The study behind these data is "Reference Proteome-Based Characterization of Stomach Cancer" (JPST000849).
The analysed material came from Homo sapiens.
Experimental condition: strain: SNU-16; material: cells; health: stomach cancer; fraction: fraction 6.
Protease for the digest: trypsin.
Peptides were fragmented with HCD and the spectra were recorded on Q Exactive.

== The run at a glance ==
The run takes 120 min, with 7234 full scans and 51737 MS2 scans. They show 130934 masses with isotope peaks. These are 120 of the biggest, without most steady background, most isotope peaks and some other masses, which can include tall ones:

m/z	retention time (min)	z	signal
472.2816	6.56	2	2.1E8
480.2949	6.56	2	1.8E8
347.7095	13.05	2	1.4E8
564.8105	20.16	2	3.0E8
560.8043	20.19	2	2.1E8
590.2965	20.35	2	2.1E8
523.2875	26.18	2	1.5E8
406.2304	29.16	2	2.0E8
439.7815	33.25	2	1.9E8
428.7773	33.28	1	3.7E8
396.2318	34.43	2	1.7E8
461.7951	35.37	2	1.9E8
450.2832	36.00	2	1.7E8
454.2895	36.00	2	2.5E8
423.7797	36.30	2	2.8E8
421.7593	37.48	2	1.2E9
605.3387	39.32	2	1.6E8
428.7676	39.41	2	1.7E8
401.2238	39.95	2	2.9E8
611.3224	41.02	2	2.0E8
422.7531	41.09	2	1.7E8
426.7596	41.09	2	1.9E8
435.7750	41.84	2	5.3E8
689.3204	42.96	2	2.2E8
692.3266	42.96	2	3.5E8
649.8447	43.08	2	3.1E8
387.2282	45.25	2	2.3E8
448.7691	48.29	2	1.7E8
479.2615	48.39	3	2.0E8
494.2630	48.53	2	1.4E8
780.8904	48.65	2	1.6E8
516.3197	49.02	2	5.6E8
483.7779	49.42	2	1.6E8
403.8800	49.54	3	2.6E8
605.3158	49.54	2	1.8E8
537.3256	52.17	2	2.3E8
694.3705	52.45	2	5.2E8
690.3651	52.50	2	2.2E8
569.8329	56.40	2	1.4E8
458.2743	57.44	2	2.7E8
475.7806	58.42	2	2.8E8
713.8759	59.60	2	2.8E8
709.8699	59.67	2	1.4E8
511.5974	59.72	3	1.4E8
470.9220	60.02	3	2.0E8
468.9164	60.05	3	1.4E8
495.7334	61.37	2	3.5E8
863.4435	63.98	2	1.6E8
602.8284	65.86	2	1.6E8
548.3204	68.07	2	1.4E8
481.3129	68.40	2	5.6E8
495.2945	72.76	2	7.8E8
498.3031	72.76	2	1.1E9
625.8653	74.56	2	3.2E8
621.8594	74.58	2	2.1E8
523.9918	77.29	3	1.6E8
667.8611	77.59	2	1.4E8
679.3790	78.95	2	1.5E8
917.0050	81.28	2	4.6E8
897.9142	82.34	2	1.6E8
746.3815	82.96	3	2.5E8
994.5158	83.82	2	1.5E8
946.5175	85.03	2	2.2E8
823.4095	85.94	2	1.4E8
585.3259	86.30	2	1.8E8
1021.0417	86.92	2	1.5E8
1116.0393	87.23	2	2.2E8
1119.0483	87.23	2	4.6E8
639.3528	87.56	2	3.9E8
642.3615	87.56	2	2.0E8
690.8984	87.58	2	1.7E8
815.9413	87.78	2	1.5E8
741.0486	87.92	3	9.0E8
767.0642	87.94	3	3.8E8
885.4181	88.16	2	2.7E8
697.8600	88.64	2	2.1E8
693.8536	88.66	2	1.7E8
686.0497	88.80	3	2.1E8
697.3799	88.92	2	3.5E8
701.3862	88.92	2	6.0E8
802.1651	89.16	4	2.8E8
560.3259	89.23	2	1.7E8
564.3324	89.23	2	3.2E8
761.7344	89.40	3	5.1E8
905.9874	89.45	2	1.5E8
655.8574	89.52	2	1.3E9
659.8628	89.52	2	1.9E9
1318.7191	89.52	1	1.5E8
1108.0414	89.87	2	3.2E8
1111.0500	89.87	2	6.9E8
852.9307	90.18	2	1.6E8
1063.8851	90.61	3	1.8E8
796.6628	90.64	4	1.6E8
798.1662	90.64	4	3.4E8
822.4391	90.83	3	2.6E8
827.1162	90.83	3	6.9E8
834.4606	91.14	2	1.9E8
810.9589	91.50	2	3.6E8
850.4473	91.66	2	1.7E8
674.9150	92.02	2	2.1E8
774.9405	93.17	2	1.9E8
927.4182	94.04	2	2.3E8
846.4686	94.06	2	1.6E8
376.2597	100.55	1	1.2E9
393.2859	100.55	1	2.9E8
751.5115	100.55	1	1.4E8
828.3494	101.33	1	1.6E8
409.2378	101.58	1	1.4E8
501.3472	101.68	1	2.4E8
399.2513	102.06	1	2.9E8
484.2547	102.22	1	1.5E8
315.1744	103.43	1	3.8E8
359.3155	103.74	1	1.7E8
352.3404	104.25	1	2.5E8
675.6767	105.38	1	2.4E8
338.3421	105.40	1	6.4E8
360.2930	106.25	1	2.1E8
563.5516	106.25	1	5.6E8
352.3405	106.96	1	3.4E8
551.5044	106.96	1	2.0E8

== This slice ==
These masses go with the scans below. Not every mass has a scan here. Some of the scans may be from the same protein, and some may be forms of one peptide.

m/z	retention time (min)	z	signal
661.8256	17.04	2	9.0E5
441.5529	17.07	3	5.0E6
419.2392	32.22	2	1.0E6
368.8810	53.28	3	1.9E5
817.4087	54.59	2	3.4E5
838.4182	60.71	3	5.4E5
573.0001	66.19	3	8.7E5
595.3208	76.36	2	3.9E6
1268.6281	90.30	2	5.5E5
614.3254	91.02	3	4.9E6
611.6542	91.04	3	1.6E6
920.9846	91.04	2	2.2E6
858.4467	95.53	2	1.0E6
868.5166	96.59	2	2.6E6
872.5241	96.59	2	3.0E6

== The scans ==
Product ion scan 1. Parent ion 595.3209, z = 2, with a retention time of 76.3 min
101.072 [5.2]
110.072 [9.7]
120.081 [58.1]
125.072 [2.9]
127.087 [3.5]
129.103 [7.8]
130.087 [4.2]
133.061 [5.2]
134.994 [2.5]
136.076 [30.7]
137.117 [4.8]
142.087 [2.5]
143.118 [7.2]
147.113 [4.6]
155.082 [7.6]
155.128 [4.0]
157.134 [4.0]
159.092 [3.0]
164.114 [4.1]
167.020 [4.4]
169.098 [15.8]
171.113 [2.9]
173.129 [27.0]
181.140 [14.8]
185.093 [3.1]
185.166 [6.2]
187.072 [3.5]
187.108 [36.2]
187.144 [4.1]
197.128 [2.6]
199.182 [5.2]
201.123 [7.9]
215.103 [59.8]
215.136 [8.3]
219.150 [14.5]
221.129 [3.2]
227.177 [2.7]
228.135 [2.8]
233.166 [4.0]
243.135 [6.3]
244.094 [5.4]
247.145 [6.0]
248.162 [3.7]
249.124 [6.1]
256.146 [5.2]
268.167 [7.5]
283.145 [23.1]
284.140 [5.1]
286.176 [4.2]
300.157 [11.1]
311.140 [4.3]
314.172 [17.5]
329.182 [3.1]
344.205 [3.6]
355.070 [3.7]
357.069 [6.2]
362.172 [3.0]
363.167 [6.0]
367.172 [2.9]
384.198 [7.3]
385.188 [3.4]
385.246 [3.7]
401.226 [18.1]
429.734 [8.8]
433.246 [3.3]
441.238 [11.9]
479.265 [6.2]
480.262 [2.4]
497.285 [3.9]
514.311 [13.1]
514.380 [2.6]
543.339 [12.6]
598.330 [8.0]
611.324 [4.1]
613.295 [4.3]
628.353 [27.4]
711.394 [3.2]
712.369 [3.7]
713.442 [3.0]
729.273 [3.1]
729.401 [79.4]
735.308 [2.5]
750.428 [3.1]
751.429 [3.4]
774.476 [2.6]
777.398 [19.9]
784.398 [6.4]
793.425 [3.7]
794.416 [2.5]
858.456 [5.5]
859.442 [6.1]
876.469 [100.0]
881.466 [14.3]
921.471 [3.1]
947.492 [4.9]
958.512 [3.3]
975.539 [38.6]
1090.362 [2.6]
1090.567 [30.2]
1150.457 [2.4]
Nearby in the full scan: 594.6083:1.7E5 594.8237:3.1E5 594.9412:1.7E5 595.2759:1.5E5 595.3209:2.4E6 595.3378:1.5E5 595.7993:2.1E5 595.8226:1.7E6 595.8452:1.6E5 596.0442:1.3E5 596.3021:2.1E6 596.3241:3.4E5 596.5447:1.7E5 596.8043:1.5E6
Peptide candidates:
1. VDVFTNLGYR(+6.02) | 0.99
Annotation: y(1) (181.14); y(2) (344.21); y(3) (401.23); y(4) (514.31); y(5) (628.35); y(6) (729.40); y(7) (876.47); y(8) (975.54); y(9) (1090.57); b(2) (215.10); b(3) (314.17); y(1)-NH3 (164.11); y(3)-NH3 (384.20); y(4)-NH3 (497.29); y(5)-NH3 (611.32); y(6)-H2O (711.39); y(6)-NH3 (712.37); y(7)-H2O (858.46); y(7)-NH3 (859.44); y(7)-H2O^2+ (429.73); y(8)-NH3 (958.51); y(8)-H2O^2+ (479.27); a(2) (187.11); a(3) (286.18); internal LG-CO (143.12); internal LG (171.11); internal VF-CO (219.15); internal FT-CO (221.13); internal NL (228.14); internal VF (247.15); internal FT (249.12); internal TNL (329.18); internal DVF (362.17); internal FTN (363.17); immonium F (120.08); immonium Y (136.08)

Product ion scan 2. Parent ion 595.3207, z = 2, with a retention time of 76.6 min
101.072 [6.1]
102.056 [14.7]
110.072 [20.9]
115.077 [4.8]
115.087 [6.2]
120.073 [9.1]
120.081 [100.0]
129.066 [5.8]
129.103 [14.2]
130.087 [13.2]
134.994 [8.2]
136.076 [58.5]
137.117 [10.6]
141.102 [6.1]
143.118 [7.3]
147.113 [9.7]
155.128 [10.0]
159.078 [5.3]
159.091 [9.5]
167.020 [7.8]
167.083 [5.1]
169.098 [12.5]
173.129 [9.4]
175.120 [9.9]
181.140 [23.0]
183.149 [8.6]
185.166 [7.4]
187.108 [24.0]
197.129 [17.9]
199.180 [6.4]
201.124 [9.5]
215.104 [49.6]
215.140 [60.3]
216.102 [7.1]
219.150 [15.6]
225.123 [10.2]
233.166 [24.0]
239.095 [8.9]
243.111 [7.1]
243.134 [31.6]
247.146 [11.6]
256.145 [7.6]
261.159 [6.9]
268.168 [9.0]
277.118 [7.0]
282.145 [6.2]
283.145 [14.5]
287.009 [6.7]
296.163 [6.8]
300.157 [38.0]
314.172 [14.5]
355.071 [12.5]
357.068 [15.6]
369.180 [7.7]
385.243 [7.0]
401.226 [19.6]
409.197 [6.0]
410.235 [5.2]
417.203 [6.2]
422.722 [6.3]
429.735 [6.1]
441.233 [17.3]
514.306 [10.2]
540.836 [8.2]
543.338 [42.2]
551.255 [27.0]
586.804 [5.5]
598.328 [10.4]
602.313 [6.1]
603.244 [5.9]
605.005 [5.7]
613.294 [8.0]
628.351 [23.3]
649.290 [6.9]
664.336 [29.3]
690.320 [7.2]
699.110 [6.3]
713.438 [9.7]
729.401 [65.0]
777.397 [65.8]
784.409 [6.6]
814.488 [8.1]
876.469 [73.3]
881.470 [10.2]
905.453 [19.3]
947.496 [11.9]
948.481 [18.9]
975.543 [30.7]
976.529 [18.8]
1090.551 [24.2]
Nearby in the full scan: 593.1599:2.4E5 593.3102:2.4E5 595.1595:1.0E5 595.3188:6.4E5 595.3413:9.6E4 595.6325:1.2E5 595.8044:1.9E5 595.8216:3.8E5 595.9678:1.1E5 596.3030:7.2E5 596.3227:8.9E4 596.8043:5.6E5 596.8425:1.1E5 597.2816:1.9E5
The same precursor as scan 1 and at about the same time. Recurring here: that scan's b(3), y(1), y(3), y(4), y(5), y(6), y(7) and y(8).
Peptide candidates:
1. VDVFTNLGYR(+6.02) | 0.99
Annotation: y(1) (181.14); y(3) (401.23); y(4) (514.31); y(5) (628.35); y(6) (729.40); y(7) (876.47); y(8) (975.54); b(2) (215.10); b(3) (314.17); y(7)-H2O^2+ (429.74); b(3)-H2O (296.16); a(2) (187.11); precursor-NH3^2+ (586.80); immonium F (120.08); immonium Y (136.08)

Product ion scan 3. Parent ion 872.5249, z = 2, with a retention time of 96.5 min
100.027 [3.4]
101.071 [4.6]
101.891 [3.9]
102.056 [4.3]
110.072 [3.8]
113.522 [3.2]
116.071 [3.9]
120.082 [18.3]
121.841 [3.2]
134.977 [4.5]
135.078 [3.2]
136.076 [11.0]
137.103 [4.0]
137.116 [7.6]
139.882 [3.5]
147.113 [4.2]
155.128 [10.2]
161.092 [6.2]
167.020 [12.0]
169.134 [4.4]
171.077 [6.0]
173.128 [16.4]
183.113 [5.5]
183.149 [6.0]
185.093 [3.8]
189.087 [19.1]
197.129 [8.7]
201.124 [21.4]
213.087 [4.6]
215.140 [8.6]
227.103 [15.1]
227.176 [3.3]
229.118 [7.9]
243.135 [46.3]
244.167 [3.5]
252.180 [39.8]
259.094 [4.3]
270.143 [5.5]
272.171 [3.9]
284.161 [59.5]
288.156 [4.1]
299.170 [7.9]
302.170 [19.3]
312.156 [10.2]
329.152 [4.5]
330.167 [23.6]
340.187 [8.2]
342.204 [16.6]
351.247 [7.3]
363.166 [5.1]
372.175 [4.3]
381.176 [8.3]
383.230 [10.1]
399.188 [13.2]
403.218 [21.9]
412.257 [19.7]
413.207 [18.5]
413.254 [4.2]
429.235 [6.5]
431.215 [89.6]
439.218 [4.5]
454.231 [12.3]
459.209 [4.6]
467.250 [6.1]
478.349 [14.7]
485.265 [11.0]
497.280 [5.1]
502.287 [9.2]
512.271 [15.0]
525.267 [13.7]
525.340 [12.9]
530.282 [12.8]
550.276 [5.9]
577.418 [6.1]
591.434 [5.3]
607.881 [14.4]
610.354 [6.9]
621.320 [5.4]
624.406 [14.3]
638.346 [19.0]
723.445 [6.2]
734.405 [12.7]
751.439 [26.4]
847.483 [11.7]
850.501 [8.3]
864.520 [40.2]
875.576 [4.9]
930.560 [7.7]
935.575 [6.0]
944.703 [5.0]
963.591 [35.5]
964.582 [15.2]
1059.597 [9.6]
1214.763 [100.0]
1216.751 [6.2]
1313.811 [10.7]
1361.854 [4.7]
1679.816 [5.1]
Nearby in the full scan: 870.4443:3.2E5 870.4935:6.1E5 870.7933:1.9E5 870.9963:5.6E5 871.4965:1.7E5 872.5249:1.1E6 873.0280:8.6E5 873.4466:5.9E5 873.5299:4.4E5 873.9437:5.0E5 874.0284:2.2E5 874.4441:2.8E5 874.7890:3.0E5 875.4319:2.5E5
Peptide candidates:
1. TSLEVPEINALLLVPK(+8.01) | 0.99
Annotation: y(1) (155.13); y(2) (252.18); y(3) (351.25); y(5) (577.42); y(8) (875.58); y(11) (1214.76); y(11)^2+ (607.88); y(12) (1313.81); b(2) (189.09); b(3) (302.17); b(4) (431.22); b(5) (530.28); y(1)-H2O (137.12); b(2)-H2O (171.08); b(3)-H2O (284.16); b(4)-H2O (413.21); b(5)-H2O (512.27); a(2) (161.09); a(4) (403.22); a(5) (502.29); internal INA (299.17); internal SLE-H2O (312.16); internal SLE (330.17); internal PEI (340.19); internal LEV (342.20); internal INAL (412.26); internal SLEV (429.24); internal PEIN (454.23); internal PEINA (525.27); immonium E (102.06)

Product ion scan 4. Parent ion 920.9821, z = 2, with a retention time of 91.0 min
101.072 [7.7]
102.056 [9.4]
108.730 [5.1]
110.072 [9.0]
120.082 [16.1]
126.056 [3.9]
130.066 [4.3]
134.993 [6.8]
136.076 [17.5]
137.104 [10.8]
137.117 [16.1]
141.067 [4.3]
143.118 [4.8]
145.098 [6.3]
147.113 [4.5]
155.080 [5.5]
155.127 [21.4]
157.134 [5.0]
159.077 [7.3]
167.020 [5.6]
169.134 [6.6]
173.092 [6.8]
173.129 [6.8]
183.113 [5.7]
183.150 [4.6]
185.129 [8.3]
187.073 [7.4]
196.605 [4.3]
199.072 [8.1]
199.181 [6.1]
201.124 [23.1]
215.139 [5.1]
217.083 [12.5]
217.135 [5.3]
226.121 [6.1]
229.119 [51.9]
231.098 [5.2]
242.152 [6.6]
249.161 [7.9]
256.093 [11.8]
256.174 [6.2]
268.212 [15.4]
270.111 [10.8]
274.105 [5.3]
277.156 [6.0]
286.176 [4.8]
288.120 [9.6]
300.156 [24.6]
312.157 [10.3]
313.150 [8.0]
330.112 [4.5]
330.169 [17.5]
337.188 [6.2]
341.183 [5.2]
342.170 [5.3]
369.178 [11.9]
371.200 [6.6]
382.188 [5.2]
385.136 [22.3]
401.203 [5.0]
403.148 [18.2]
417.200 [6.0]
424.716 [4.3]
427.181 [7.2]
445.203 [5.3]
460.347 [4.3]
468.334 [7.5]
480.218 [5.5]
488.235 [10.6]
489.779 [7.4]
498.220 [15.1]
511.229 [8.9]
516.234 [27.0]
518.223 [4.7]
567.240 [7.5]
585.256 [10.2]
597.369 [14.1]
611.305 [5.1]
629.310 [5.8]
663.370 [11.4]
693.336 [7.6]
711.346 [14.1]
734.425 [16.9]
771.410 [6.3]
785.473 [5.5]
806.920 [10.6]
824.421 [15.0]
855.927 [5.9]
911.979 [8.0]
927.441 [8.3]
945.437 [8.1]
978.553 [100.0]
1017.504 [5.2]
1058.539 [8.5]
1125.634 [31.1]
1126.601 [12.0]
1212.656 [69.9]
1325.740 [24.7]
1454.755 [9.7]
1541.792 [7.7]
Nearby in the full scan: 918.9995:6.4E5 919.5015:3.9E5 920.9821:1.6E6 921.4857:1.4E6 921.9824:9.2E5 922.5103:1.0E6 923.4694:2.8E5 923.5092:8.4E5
Peptide candidates:
1. IDASELSFPFHESILK(+8.01) | 0.99
Annotation: y(1) (155.13); y(2) (268.21); y(4) (468.33); y(5) (597.37); y(6) (734.43); y(8) (978.55); y(8)^2+ (489.78); y(9) (1125.63); y(10) (1212.66); y(11) (1325.74); y(11)^2+ (663.37); y(12) (1454.76); y(13) (1541.79); y(13)^2+ (771.41); y(14)^2+ (806.92); b(2) (229.12); b(3) (300.16); b(5) (516.23); b(6) (629.31); y(1)-H2O (137.12); y(15)-NH3^2+ (855.93); b(4)-H2O (369.18); b(5)-H2O (498.22); b(6)-H2O (611.31); a(2) (201.12); a(5) (488.24); precursor-H2O^2+ (911.98); internal AS-H2O (141.07); internal AS (159.08); internal DA (187.07); internal SE-H2O (199.07); internal SE (217.08); internal DAS-H2O (256.09); internal ASE-H2O (270.11); internal DAS (274.11); internal ASE (288.12); internal SEL-H2O (312.16); internal SEL (330.17); internal PFH (382.19); internal ASEL (401.20); internal DASE (403.15); internal SELS (417.20); internal PFHE (511.23); internal PFHESI (711.35); immonium E (102.06); immonium H (110.07); immonium F (120.08)

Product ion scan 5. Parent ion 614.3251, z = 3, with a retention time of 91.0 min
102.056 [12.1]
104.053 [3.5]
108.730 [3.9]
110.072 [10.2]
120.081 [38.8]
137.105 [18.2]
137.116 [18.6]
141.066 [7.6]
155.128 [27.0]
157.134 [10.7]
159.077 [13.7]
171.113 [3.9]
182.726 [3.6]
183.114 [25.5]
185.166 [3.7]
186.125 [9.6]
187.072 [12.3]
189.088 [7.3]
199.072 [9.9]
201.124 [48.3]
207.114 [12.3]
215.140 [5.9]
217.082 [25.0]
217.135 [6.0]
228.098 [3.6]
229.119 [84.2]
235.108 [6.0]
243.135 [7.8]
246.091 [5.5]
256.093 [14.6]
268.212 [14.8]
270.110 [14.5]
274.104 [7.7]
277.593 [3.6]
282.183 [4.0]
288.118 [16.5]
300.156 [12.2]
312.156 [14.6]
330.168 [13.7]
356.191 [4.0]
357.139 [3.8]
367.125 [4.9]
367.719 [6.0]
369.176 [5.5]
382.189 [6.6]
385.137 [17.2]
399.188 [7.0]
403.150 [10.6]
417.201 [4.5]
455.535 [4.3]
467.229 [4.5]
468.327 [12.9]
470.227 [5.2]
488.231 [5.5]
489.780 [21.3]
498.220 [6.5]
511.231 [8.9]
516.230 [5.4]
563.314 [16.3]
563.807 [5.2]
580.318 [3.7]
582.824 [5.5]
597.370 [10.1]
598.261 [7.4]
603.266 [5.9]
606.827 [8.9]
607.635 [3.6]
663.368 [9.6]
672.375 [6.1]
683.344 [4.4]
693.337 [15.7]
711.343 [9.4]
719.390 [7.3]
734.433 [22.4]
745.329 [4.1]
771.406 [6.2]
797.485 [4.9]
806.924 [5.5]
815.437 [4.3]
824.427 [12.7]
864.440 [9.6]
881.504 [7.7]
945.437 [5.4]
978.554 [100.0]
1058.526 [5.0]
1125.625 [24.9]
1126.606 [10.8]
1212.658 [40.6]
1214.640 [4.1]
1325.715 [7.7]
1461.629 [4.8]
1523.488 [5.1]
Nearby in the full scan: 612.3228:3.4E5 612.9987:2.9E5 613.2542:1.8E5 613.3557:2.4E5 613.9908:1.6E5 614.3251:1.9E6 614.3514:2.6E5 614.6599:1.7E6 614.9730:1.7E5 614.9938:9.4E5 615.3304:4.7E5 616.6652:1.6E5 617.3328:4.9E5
Same neutral mass as scan 4, in a different charge state and at about the same time. Recurring here: that scan's y(6), y(8), y(8)^2+, y(9), y(10), y(11)^2+, y(13)^2+ and y(14)^2+.
Peptide candidates:
1. IDASELSFPFHESILK(+8.01) | 0.99
Annotation: y(1) (155.13); y(2) (268.21); y(4) (468.33); y(5) (597.37); y(6) (734.43); y(6)^2+ (367.72); y(7) (881.50); y(8) (978.55); y(8)^2+ (489.78); y(9) (1125.63); y(9)^2+ (563.31); y(10) (1212.66); y(10)^2+ (606.83); y(11)^2+ (663.37); y(13)^2+ (771.41); y(14)^2+ (806.92); y(15)^2+ (864.44); b(2) (229.12); b(3) (300.16); b(5) (516.23); y(1)-H2O (137.12); y(12)-NH3^2+ (719.39); b(4)-H2O (369.18); b(5)-H2O (498.22); a(2) (201.12); internal AS-H2O (141.07); internal AS (159.08); internal DA (187.07); internal SE-CO (189.09); internal SE-H2O (199.07); internal SF-CO (207.11); internal EL-CO (215.14); internal SE (217.08); internal SF (235.11); internal EL (243.14); internal DAS-H2O (256.09); internal ASE-H2O (270.11); internal DAS (274.10); internal ASE (288.12); internal SEL-H2O (312.16); internal SEL (330.17); internal PFH (382.19); internal DASE (403.15); internal SELS (417.20); internal HESI (467.23); internal PFHE (511.23); internal PFHES (598.26); internal PFHESI (711.34); immonium E (102.06); immonium H (110.07); immonium F (120.08)

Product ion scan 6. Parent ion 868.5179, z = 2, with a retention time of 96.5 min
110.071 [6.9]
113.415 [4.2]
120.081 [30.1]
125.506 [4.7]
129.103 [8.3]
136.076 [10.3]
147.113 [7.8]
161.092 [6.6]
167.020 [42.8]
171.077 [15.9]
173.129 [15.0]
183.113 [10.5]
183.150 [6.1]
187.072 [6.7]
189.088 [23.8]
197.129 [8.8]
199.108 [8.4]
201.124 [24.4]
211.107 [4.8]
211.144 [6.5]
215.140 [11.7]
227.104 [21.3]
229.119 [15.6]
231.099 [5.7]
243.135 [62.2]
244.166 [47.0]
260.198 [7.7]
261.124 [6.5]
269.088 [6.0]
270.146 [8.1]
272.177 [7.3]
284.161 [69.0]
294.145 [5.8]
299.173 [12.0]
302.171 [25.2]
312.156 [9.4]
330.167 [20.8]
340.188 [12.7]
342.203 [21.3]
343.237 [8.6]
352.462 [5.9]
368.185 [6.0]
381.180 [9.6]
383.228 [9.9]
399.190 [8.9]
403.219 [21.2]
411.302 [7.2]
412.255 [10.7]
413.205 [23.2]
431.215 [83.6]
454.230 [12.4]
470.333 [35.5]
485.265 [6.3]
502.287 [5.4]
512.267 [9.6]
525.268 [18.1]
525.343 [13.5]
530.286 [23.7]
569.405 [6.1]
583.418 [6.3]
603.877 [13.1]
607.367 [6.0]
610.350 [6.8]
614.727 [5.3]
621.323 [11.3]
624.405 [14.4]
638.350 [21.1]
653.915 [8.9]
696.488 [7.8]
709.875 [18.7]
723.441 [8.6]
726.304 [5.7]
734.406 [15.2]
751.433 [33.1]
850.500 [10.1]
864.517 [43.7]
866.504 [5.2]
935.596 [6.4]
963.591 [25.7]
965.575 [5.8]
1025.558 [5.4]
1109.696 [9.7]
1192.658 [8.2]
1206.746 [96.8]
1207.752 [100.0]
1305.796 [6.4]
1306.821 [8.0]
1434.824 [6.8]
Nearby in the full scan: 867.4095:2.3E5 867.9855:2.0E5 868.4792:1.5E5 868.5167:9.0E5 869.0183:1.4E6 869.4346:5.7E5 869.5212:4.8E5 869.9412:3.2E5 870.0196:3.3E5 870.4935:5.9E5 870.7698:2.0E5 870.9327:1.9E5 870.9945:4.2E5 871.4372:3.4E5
Relative to scan 3, the neutral mass is about 8.01 Da lighter. The peaks in common include that scan's b(2), b(3), b(4) and b(5). Shifted by that mass: that scan's y(1) to 147.11, y(2) to 244.17, y(3) to 343.24, y(5) to 569.41, y(11) to 1206.75.
Peptide candidates:
1. TSLEVPEINALLLVPK | 0.99
Annotation: y(1) (147.11); y(2) (244.17); y(3) (343.24); y(5) (569.41); y(10) (1109.70); y(11) (1206.75); y(11)^2+ (603.88); y(12) (1305.80); b(2) (189.09); b(3) (302.17); b(4) (431.22); b(5) (530.29); y(1)-H2O (129.10); b(2)-H2O (171.08); b(3)-H2O (284.16); b(4)-H2O (413.21); b(5)-H2O (512.27); a(2) (161.09); a(4) (403.22); a(5) (502.29); internal INA (299.17); internal SLE-H2O (312.16); internal SLE (330.17); internal PEI (340.19); internal LEV (342.20); internal INAL (412.26); internal PEIN (454.23); internal PEINA (525.27); internal PEINAL (638.35); y(11) 13C (1207.75)

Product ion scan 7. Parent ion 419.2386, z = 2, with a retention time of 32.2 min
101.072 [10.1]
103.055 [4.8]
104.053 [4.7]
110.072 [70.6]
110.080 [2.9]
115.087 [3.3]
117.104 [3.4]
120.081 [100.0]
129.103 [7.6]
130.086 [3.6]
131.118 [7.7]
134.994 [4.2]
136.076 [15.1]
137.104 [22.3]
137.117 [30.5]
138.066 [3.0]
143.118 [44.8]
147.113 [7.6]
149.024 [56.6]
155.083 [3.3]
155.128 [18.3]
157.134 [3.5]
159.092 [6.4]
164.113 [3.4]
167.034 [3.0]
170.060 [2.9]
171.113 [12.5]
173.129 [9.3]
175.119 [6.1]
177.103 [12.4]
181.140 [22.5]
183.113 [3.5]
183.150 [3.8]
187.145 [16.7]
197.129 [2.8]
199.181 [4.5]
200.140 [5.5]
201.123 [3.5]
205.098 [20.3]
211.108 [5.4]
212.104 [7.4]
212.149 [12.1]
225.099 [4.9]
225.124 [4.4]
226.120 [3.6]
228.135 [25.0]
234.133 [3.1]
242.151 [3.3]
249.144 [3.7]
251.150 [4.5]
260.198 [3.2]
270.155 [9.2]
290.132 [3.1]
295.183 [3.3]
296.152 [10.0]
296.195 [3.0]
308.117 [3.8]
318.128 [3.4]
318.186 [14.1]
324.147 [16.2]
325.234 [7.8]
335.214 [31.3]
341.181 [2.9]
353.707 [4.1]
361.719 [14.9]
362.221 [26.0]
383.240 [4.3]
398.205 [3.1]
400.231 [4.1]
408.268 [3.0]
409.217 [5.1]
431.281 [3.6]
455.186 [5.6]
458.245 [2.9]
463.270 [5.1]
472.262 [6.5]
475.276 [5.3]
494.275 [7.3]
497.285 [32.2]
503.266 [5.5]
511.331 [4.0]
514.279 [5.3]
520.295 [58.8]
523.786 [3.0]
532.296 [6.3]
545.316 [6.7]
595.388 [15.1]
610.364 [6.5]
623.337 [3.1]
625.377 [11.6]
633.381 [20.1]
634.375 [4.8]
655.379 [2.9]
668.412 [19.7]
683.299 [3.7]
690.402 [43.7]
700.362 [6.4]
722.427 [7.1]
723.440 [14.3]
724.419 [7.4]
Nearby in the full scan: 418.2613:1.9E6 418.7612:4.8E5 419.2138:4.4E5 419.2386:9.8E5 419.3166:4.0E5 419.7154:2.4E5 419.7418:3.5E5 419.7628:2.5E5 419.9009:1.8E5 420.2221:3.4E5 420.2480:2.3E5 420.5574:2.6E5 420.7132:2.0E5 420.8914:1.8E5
Peptide candidates:
1. FGLGQPGR(+6.02) | 0.99
Annotation: y(1) (181.14); y(3) (335.21); y(4) (463.27); y(5) (520.30); y(6) (633.38); y(7) (690.40); b(2) (205.10); b(3) (318.19); b(5) (503.27); y(1)-NH3 (164.11); a(2) (177.10); internal GLG (228.14); immonium Q (101.07); immonium F (120.08)

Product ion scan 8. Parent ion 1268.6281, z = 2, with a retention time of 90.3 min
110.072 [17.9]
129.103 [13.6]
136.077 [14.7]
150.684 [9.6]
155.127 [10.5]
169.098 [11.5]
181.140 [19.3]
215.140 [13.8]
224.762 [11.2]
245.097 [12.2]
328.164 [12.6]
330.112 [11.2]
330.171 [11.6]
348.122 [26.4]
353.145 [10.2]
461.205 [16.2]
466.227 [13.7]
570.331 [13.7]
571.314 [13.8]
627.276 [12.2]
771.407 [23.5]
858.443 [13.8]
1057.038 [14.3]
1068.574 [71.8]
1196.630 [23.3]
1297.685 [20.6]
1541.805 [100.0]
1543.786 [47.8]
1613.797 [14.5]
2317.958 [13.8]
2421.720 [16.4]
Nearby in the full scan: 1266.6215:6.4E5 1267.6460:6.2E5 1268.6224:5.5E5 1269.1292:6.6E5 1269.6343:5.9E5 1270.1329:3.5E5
Peptide candidates:
1. MSEITTSSSAPFTQPLSSNEIFR(+6.02) | 0.90
Annotation: y(1) (181.14); y(4) (570.33); y(6) (771.41); y(7) (858.44); y(9) (1068.57); y(10) (1196.63); y(11) (1297.69); y(13) (1541.81); b(3) (348.12); b(4) (461.21); b(3)-H2O (330.11); internal AP (169.10); internal IT (215.14)

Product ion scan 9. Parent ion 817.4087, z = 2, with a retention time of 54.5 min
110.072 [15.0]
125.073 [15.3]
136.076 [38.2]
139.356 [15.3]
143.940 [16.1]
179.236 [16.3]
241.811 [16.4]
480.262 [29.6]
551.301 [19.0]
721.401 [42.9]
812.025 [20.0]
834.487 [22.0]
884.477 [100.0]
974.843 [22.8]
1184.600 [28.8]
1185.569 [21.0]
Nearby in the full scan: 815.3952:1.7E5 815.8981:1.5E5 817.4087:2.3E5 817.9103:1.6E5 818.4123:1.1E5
Peptide candidates:
1. FSSQSNVYGLAGGAGGR(+6.02) | 0.90
Annotation: y(6) (480.26); y(7) (551.30); y(9) (721.40); y(10) (884.48); y(13) (1184.60); immonium Y (136.08)

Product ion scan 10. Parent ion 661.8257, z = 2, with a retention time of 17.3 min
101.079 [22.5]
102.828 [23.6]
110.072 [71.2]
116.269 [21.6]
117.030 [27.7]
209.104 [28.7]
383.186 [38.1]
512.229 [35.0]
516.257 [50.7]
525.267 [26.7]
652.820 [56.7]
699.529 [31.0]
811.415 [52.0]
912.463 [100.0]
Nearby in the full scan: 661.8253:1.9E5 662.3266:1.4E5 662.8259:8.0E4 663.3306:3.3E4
Peptide candidates:
1. MAAHTMGNATVGR(+6.02) | 0.90
Annotation: y(8) (811.42); y(9) (912.46); y(10)^2+ (525.27); b(5) (512.23); y(10)-H2O^2+ (516.26); precursor-H2O^2+ (652.82); internal AH (209.10); immonium H (110.07)

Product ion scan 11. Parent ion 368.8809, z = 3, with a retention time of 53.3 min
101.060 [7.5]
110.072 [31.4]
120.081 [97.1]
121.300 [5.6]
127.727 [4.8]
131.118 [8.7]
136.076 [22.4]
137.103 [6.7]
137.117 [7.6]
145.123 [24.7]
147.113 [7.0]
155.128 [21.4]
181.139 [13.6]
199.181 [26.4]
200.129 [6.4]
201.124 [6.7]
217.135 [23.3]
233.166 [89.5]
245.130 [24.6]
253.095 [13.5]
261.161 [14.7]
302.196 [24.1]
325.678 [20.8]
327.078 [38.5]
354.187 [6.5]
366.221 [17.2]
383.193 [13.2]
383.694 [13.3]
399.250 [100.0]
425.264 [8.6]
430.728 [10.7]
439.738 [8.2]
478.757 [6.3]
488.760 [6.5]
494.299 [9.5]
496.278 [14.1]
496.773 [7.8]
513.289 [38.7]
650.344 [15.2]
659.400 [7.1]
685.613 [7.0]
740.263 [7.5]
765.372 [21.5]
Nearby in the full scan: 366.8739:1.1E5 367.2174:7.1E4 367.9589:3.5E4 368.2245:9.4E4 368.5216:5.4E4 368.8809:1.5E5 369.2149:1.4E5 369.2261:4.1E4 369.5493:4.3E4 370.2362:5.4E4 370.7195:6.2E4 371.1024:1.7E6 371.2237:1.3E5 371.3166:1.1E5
Peptide candidates:
1. ILLDHFANR(+6.02) | 0.50
2. LLLDHFANR(+6.02) | 0.50
Leucine and isoleucine cannot be told apart here.
Annotation (first sequence): y(1) (181.14); y(3) (366.22); y(4) (513.29); y(5) (650.34); y(5)^2+ (325.68); y(6) (765.37); y(6)^2+ (383.19); y(7)^2+ (439.74); y(8)^2+ (496.28); y(7)-H2O^2+ (430.73); a(2) (199.18); immonium H (110.07); immonium F (120.08)

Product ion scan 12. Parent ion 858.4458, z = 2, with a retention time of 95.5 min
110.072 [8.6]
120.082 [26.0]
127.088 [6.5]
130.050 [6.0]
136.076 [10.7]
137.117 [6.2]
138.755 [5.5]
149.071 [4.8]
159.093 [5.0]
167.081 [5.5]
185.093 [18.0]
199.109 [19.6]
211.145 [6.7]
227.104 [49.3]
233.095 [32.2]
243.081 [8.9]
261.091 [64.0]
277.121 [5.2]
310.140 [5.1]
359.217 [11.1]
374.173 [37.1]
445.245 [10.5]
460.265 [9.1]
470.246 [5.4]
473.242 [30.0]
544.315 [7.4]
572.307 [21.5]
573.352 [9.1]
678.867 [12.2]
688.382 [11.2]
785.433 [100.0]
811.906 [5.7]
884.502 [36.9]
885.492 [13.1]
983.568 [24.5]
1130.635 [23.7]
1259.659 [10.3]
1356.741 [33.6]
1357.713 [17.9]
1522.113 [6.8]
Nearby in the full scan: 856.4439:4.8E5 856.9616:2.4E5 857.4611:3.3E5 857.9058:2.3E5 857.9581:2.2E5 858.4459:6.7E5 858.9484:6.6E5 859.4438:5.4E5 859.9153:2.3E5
Peptide candidates:
1. EMVPEFVVPDLTGFK(+8.01) | 0.99
Annotation: y(3) (359.22); y(4) (460.27); y(5) (573.35); y(6) (688.38); y(7) (785.43); y(8) (884.50); y(9) (983.57); y(10) (1130.64); y(12) (1356.74); y(12)^2+ (678.87); b(2) (261.09); y(1)-H2O (137.12); b(2)-H2O (243.08); a(2) (233.10); internal PE-CO (199.11); internal PE (227.10); internal EF (277.12); internal PEF (374.17); internal VPEF (473.24); internal PEFVV (572.31); immonium F (120.08)

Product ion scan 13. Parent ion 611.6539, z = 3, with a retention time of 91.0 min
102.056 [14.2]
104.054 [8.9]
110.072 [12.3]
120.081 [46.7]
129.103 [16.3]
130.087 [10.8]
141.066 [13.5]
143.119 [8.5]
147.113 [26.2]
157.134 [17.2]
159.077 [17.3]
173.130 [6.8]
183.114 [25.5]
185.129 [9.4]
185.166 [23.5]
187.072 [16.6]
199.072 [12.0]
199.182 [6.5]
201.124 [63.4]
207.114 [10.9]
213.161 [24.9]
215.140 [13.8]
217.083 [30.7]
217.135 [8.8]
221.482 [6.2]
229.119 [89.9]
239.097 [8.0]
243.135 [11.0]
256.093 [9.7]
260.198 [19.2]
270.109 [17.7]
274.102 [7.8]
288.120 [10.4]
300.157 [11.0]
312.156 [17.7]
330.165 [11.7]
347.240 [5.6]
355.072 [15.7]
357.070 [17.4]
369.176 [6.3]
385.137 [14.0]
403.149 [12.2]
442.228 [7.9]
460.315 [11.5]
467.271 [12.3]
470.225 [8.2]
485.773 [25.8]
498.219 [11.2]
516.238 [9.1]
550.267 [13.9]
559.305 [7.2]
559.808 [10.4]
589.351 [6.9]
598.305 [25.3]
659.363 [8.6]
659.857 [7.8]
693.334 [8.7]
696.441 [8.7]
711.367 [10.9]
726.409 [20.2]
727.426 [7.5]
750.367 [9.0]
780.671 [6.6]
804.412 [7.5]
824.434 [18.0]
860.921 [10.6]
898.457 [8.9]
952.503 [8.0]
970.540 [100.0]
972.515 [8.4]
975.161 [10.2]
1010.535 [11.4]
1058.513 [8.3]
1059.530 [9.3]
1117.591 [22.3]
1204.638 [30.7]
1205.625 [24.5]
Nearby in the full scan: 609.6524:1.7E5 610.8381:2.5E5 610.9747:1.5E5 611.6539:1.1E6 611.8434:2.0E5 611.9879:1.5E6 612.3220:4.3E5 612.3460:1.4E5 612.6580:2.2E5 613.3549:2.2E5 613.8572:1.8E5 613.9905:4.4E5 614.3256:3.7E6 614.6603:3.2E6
Compared with scan 4, this peptide measures about 8.01 Da lighter. Shared peaks include scan 4's b(2), b(3) and b(5). Moved by the same mass: that scan's y(1) to 147.11, y(2) to 260.20, y(4) to 460.32, y(5) to 589.35, y(6) to 726.41.
Peptide candidates:
1. IDASELSFPFHESILK | 0.99
Annotation: y(1) (147.11); y(2) (260.20); y(4) (460.32); y(5) (589.35); y(6) (726.41); y(8) (970.54); y(8)^2+ (485.77); y(9)^2+ (559.31); y(10) (1204.64); y(11)^2+ (659.36); b(2) (229.12); b(3) (300.16); b(5) (516.24); y(1)-H2O (129.10); y(1)-NH3 (130.09); b(4)-H2O (369.18); b(5)-H2O (498.22); a(2) (201.12); internal AS-H2O (141.07); internal AS (159.08); internal DA (187.07); internal SE-H2O (199.07); internal EL-CO (215.14); internal SE (217.08); internal EL (243.14); internal DAS-H2O (256.09); internal ASE-H2O (270.11); internal DAS (274.10); internal ASE (288.12); internal SEL-H2O (312.16); internal SEL (330.17); internal DASE (403.15); immonium E (102.06); immonium H (110.07); immonium F (120.08)

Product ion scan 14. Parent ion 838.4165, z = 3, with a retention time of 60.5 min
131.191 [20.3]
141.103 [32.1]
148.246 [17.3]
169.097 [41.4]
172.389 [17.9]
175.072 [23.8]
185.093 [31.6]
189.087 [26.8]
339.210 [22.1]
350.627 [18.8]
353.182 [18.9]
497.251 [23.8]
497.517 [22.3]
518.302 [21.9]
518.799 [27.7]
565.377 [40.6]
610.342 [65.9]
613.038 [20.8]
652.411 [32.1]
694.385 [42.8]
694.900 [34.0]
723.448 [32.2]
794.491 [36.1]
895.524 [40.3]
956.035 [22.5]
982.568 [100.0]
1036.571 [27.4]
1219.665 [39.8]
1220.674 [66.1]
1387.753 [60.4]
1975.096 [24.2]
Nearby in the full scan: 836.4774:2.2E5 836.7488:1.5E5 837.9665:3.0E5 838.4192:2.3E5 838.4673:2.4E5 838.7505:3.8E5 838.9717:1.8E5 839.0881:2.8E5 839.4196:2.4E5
Peptide candidates:
1. SSSSSSQPEHSAM(+15.99)LVSTAASPSLIK(+8.01) | 0.90
Annotation: y(5) (565.38); y(6) (652.41); y(7) (723.45); y(8) (794.49); y(9) (895.52); y(10) (982.57); b(2) (175.07)

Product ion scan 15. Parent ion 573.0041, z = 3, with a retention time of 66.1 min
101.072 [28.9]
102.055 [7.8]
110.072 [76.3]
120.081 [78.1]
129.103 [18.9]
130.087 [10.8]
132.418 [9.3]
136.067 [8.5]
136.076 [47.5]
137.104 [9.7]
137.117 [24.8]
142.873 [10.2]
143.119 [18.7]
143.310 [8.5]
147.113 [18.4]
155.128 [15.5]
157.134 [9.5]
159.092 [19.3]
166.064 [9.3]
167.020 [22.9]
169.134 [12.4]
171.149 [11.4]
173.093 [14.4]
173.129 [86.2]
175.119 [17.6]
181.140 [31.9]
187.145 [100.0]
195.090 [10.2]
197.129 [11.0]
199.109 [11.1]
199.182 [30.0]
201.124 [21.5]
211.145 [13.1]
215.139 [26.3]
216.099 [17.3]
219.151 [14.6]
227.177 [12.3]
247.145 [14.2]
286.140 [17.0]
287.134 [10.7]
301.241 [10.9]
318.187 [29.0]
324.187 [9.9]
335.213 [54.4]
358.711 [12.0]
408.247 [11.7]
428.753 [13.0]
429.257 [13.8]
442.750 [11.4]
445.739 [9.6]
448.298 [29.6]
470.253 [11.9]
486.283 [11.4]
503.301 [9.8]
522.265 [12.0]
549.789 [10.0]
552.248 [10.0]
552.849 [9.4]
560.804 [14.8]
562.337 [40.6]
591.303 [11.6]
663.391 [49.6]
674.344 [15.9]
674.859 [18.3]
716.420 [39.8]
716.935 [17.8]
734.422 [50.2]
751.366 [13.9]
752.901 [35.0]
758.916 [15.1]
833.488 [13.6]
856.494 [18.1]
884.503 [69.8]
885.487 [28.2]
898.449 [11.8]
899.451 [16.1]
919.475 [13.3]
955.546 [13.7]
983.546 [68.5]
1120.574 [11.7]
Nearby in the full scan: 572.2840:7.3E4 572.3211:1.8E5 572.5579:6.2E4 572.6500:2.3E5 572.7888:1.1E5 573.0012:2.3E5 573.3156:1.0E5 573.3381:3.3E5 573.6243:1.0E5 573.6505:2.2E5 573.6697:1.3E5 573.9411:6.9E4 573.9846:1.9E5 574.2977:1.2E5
Peptide candidates:
1. GDLPR(+6.02)EPLVATNLPGR(+6.02) | 0.90
Annotation: y(1) (181.14); y(3) (335.21); y(4) (448.30); y(5) (562.34); y(6) (663.39); y(7) (734.42); y(8) (833.49); y(13)^2+ (716.42); b(3) (286.14); b(6) (674.34); b(8) (884.50); b(8)^2+ (442.75); b(9) (983.55); y(3)-NH3 (318.19); y(7)-H2O^2+ (358.71); y(8)-H2O^2+ (408.25); a(8) (856.49); internal ATN (287.13); immonium E (102.06)

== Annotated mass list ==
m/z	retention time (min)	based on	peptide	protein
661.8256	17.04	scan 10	MAAHTMGNATVGR(+6.02)	TMPO
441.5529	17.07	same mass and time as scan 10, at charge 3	MAAHTMGNATVGR(+6.02)	TMPO
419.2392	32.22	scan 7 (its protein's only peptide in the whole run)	FGLGQPGR(+6.02)	CLASP1 (rests on one peptide)
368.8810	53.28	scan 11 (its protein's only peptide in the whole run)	ILLDHFANR(+6.02) (I or L uncertain)	NOTCH2 (or a close relative) (rests on one peptide)
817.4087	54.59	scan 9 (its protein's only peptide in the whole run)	FSSQSNVYGLAGGAGGR(+6.02)	KPTN (rests on one peptide)
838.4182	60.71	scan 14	SSSSSSQPEHSAM(+15.99)LVSTAASPSLIK(+8.01)	TMPO
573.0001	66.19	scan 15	GDLPR(+6.02)EPLVATNLPGR(+6.02)	TMPO
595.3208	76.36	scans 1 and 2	VDVFTNLGYR(+6.02)	THOC6
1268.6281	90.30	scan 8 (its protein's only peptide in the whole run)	MSEITTSSSAPFTQPLSSNEIFR(+6.02)	POLR3C (rests on one peptide)
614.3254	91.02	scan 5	IDASELSFPFHESILK(+8.01)	TMPO
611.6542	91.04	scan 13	IDASELSFPFHESILK	TMPO
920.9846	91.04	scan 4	IDASELSFPFHESILK(+8.01)	TMPO
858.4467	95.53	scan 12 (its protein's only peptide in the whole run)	EMVPEFVVPDLTGFK(+8.01)	MRPL41 (rests on one peptide)
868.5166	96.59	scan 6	TSLEVPEINALLLVPK	THOC6
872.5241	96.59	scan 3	TSLEVPEINALLLVPK(+8.01)	THOC6

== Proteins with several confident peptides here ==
- Scans 1, 2, 3 and 6: 2 peptides of THO complex subunit 6 (THOC6, Q86W42). These scans cover residues 122-137 and 326-335 of its 341 residues.
- Scans 4, 5, 10, 13, 14 and 15: 4 peptides of Lamina-associated polypeptide 2, isoform alpha (TMPO, P42166). These scans cover residues 249-264, 291-315, 485-500 and 638-650 of its 694 residues.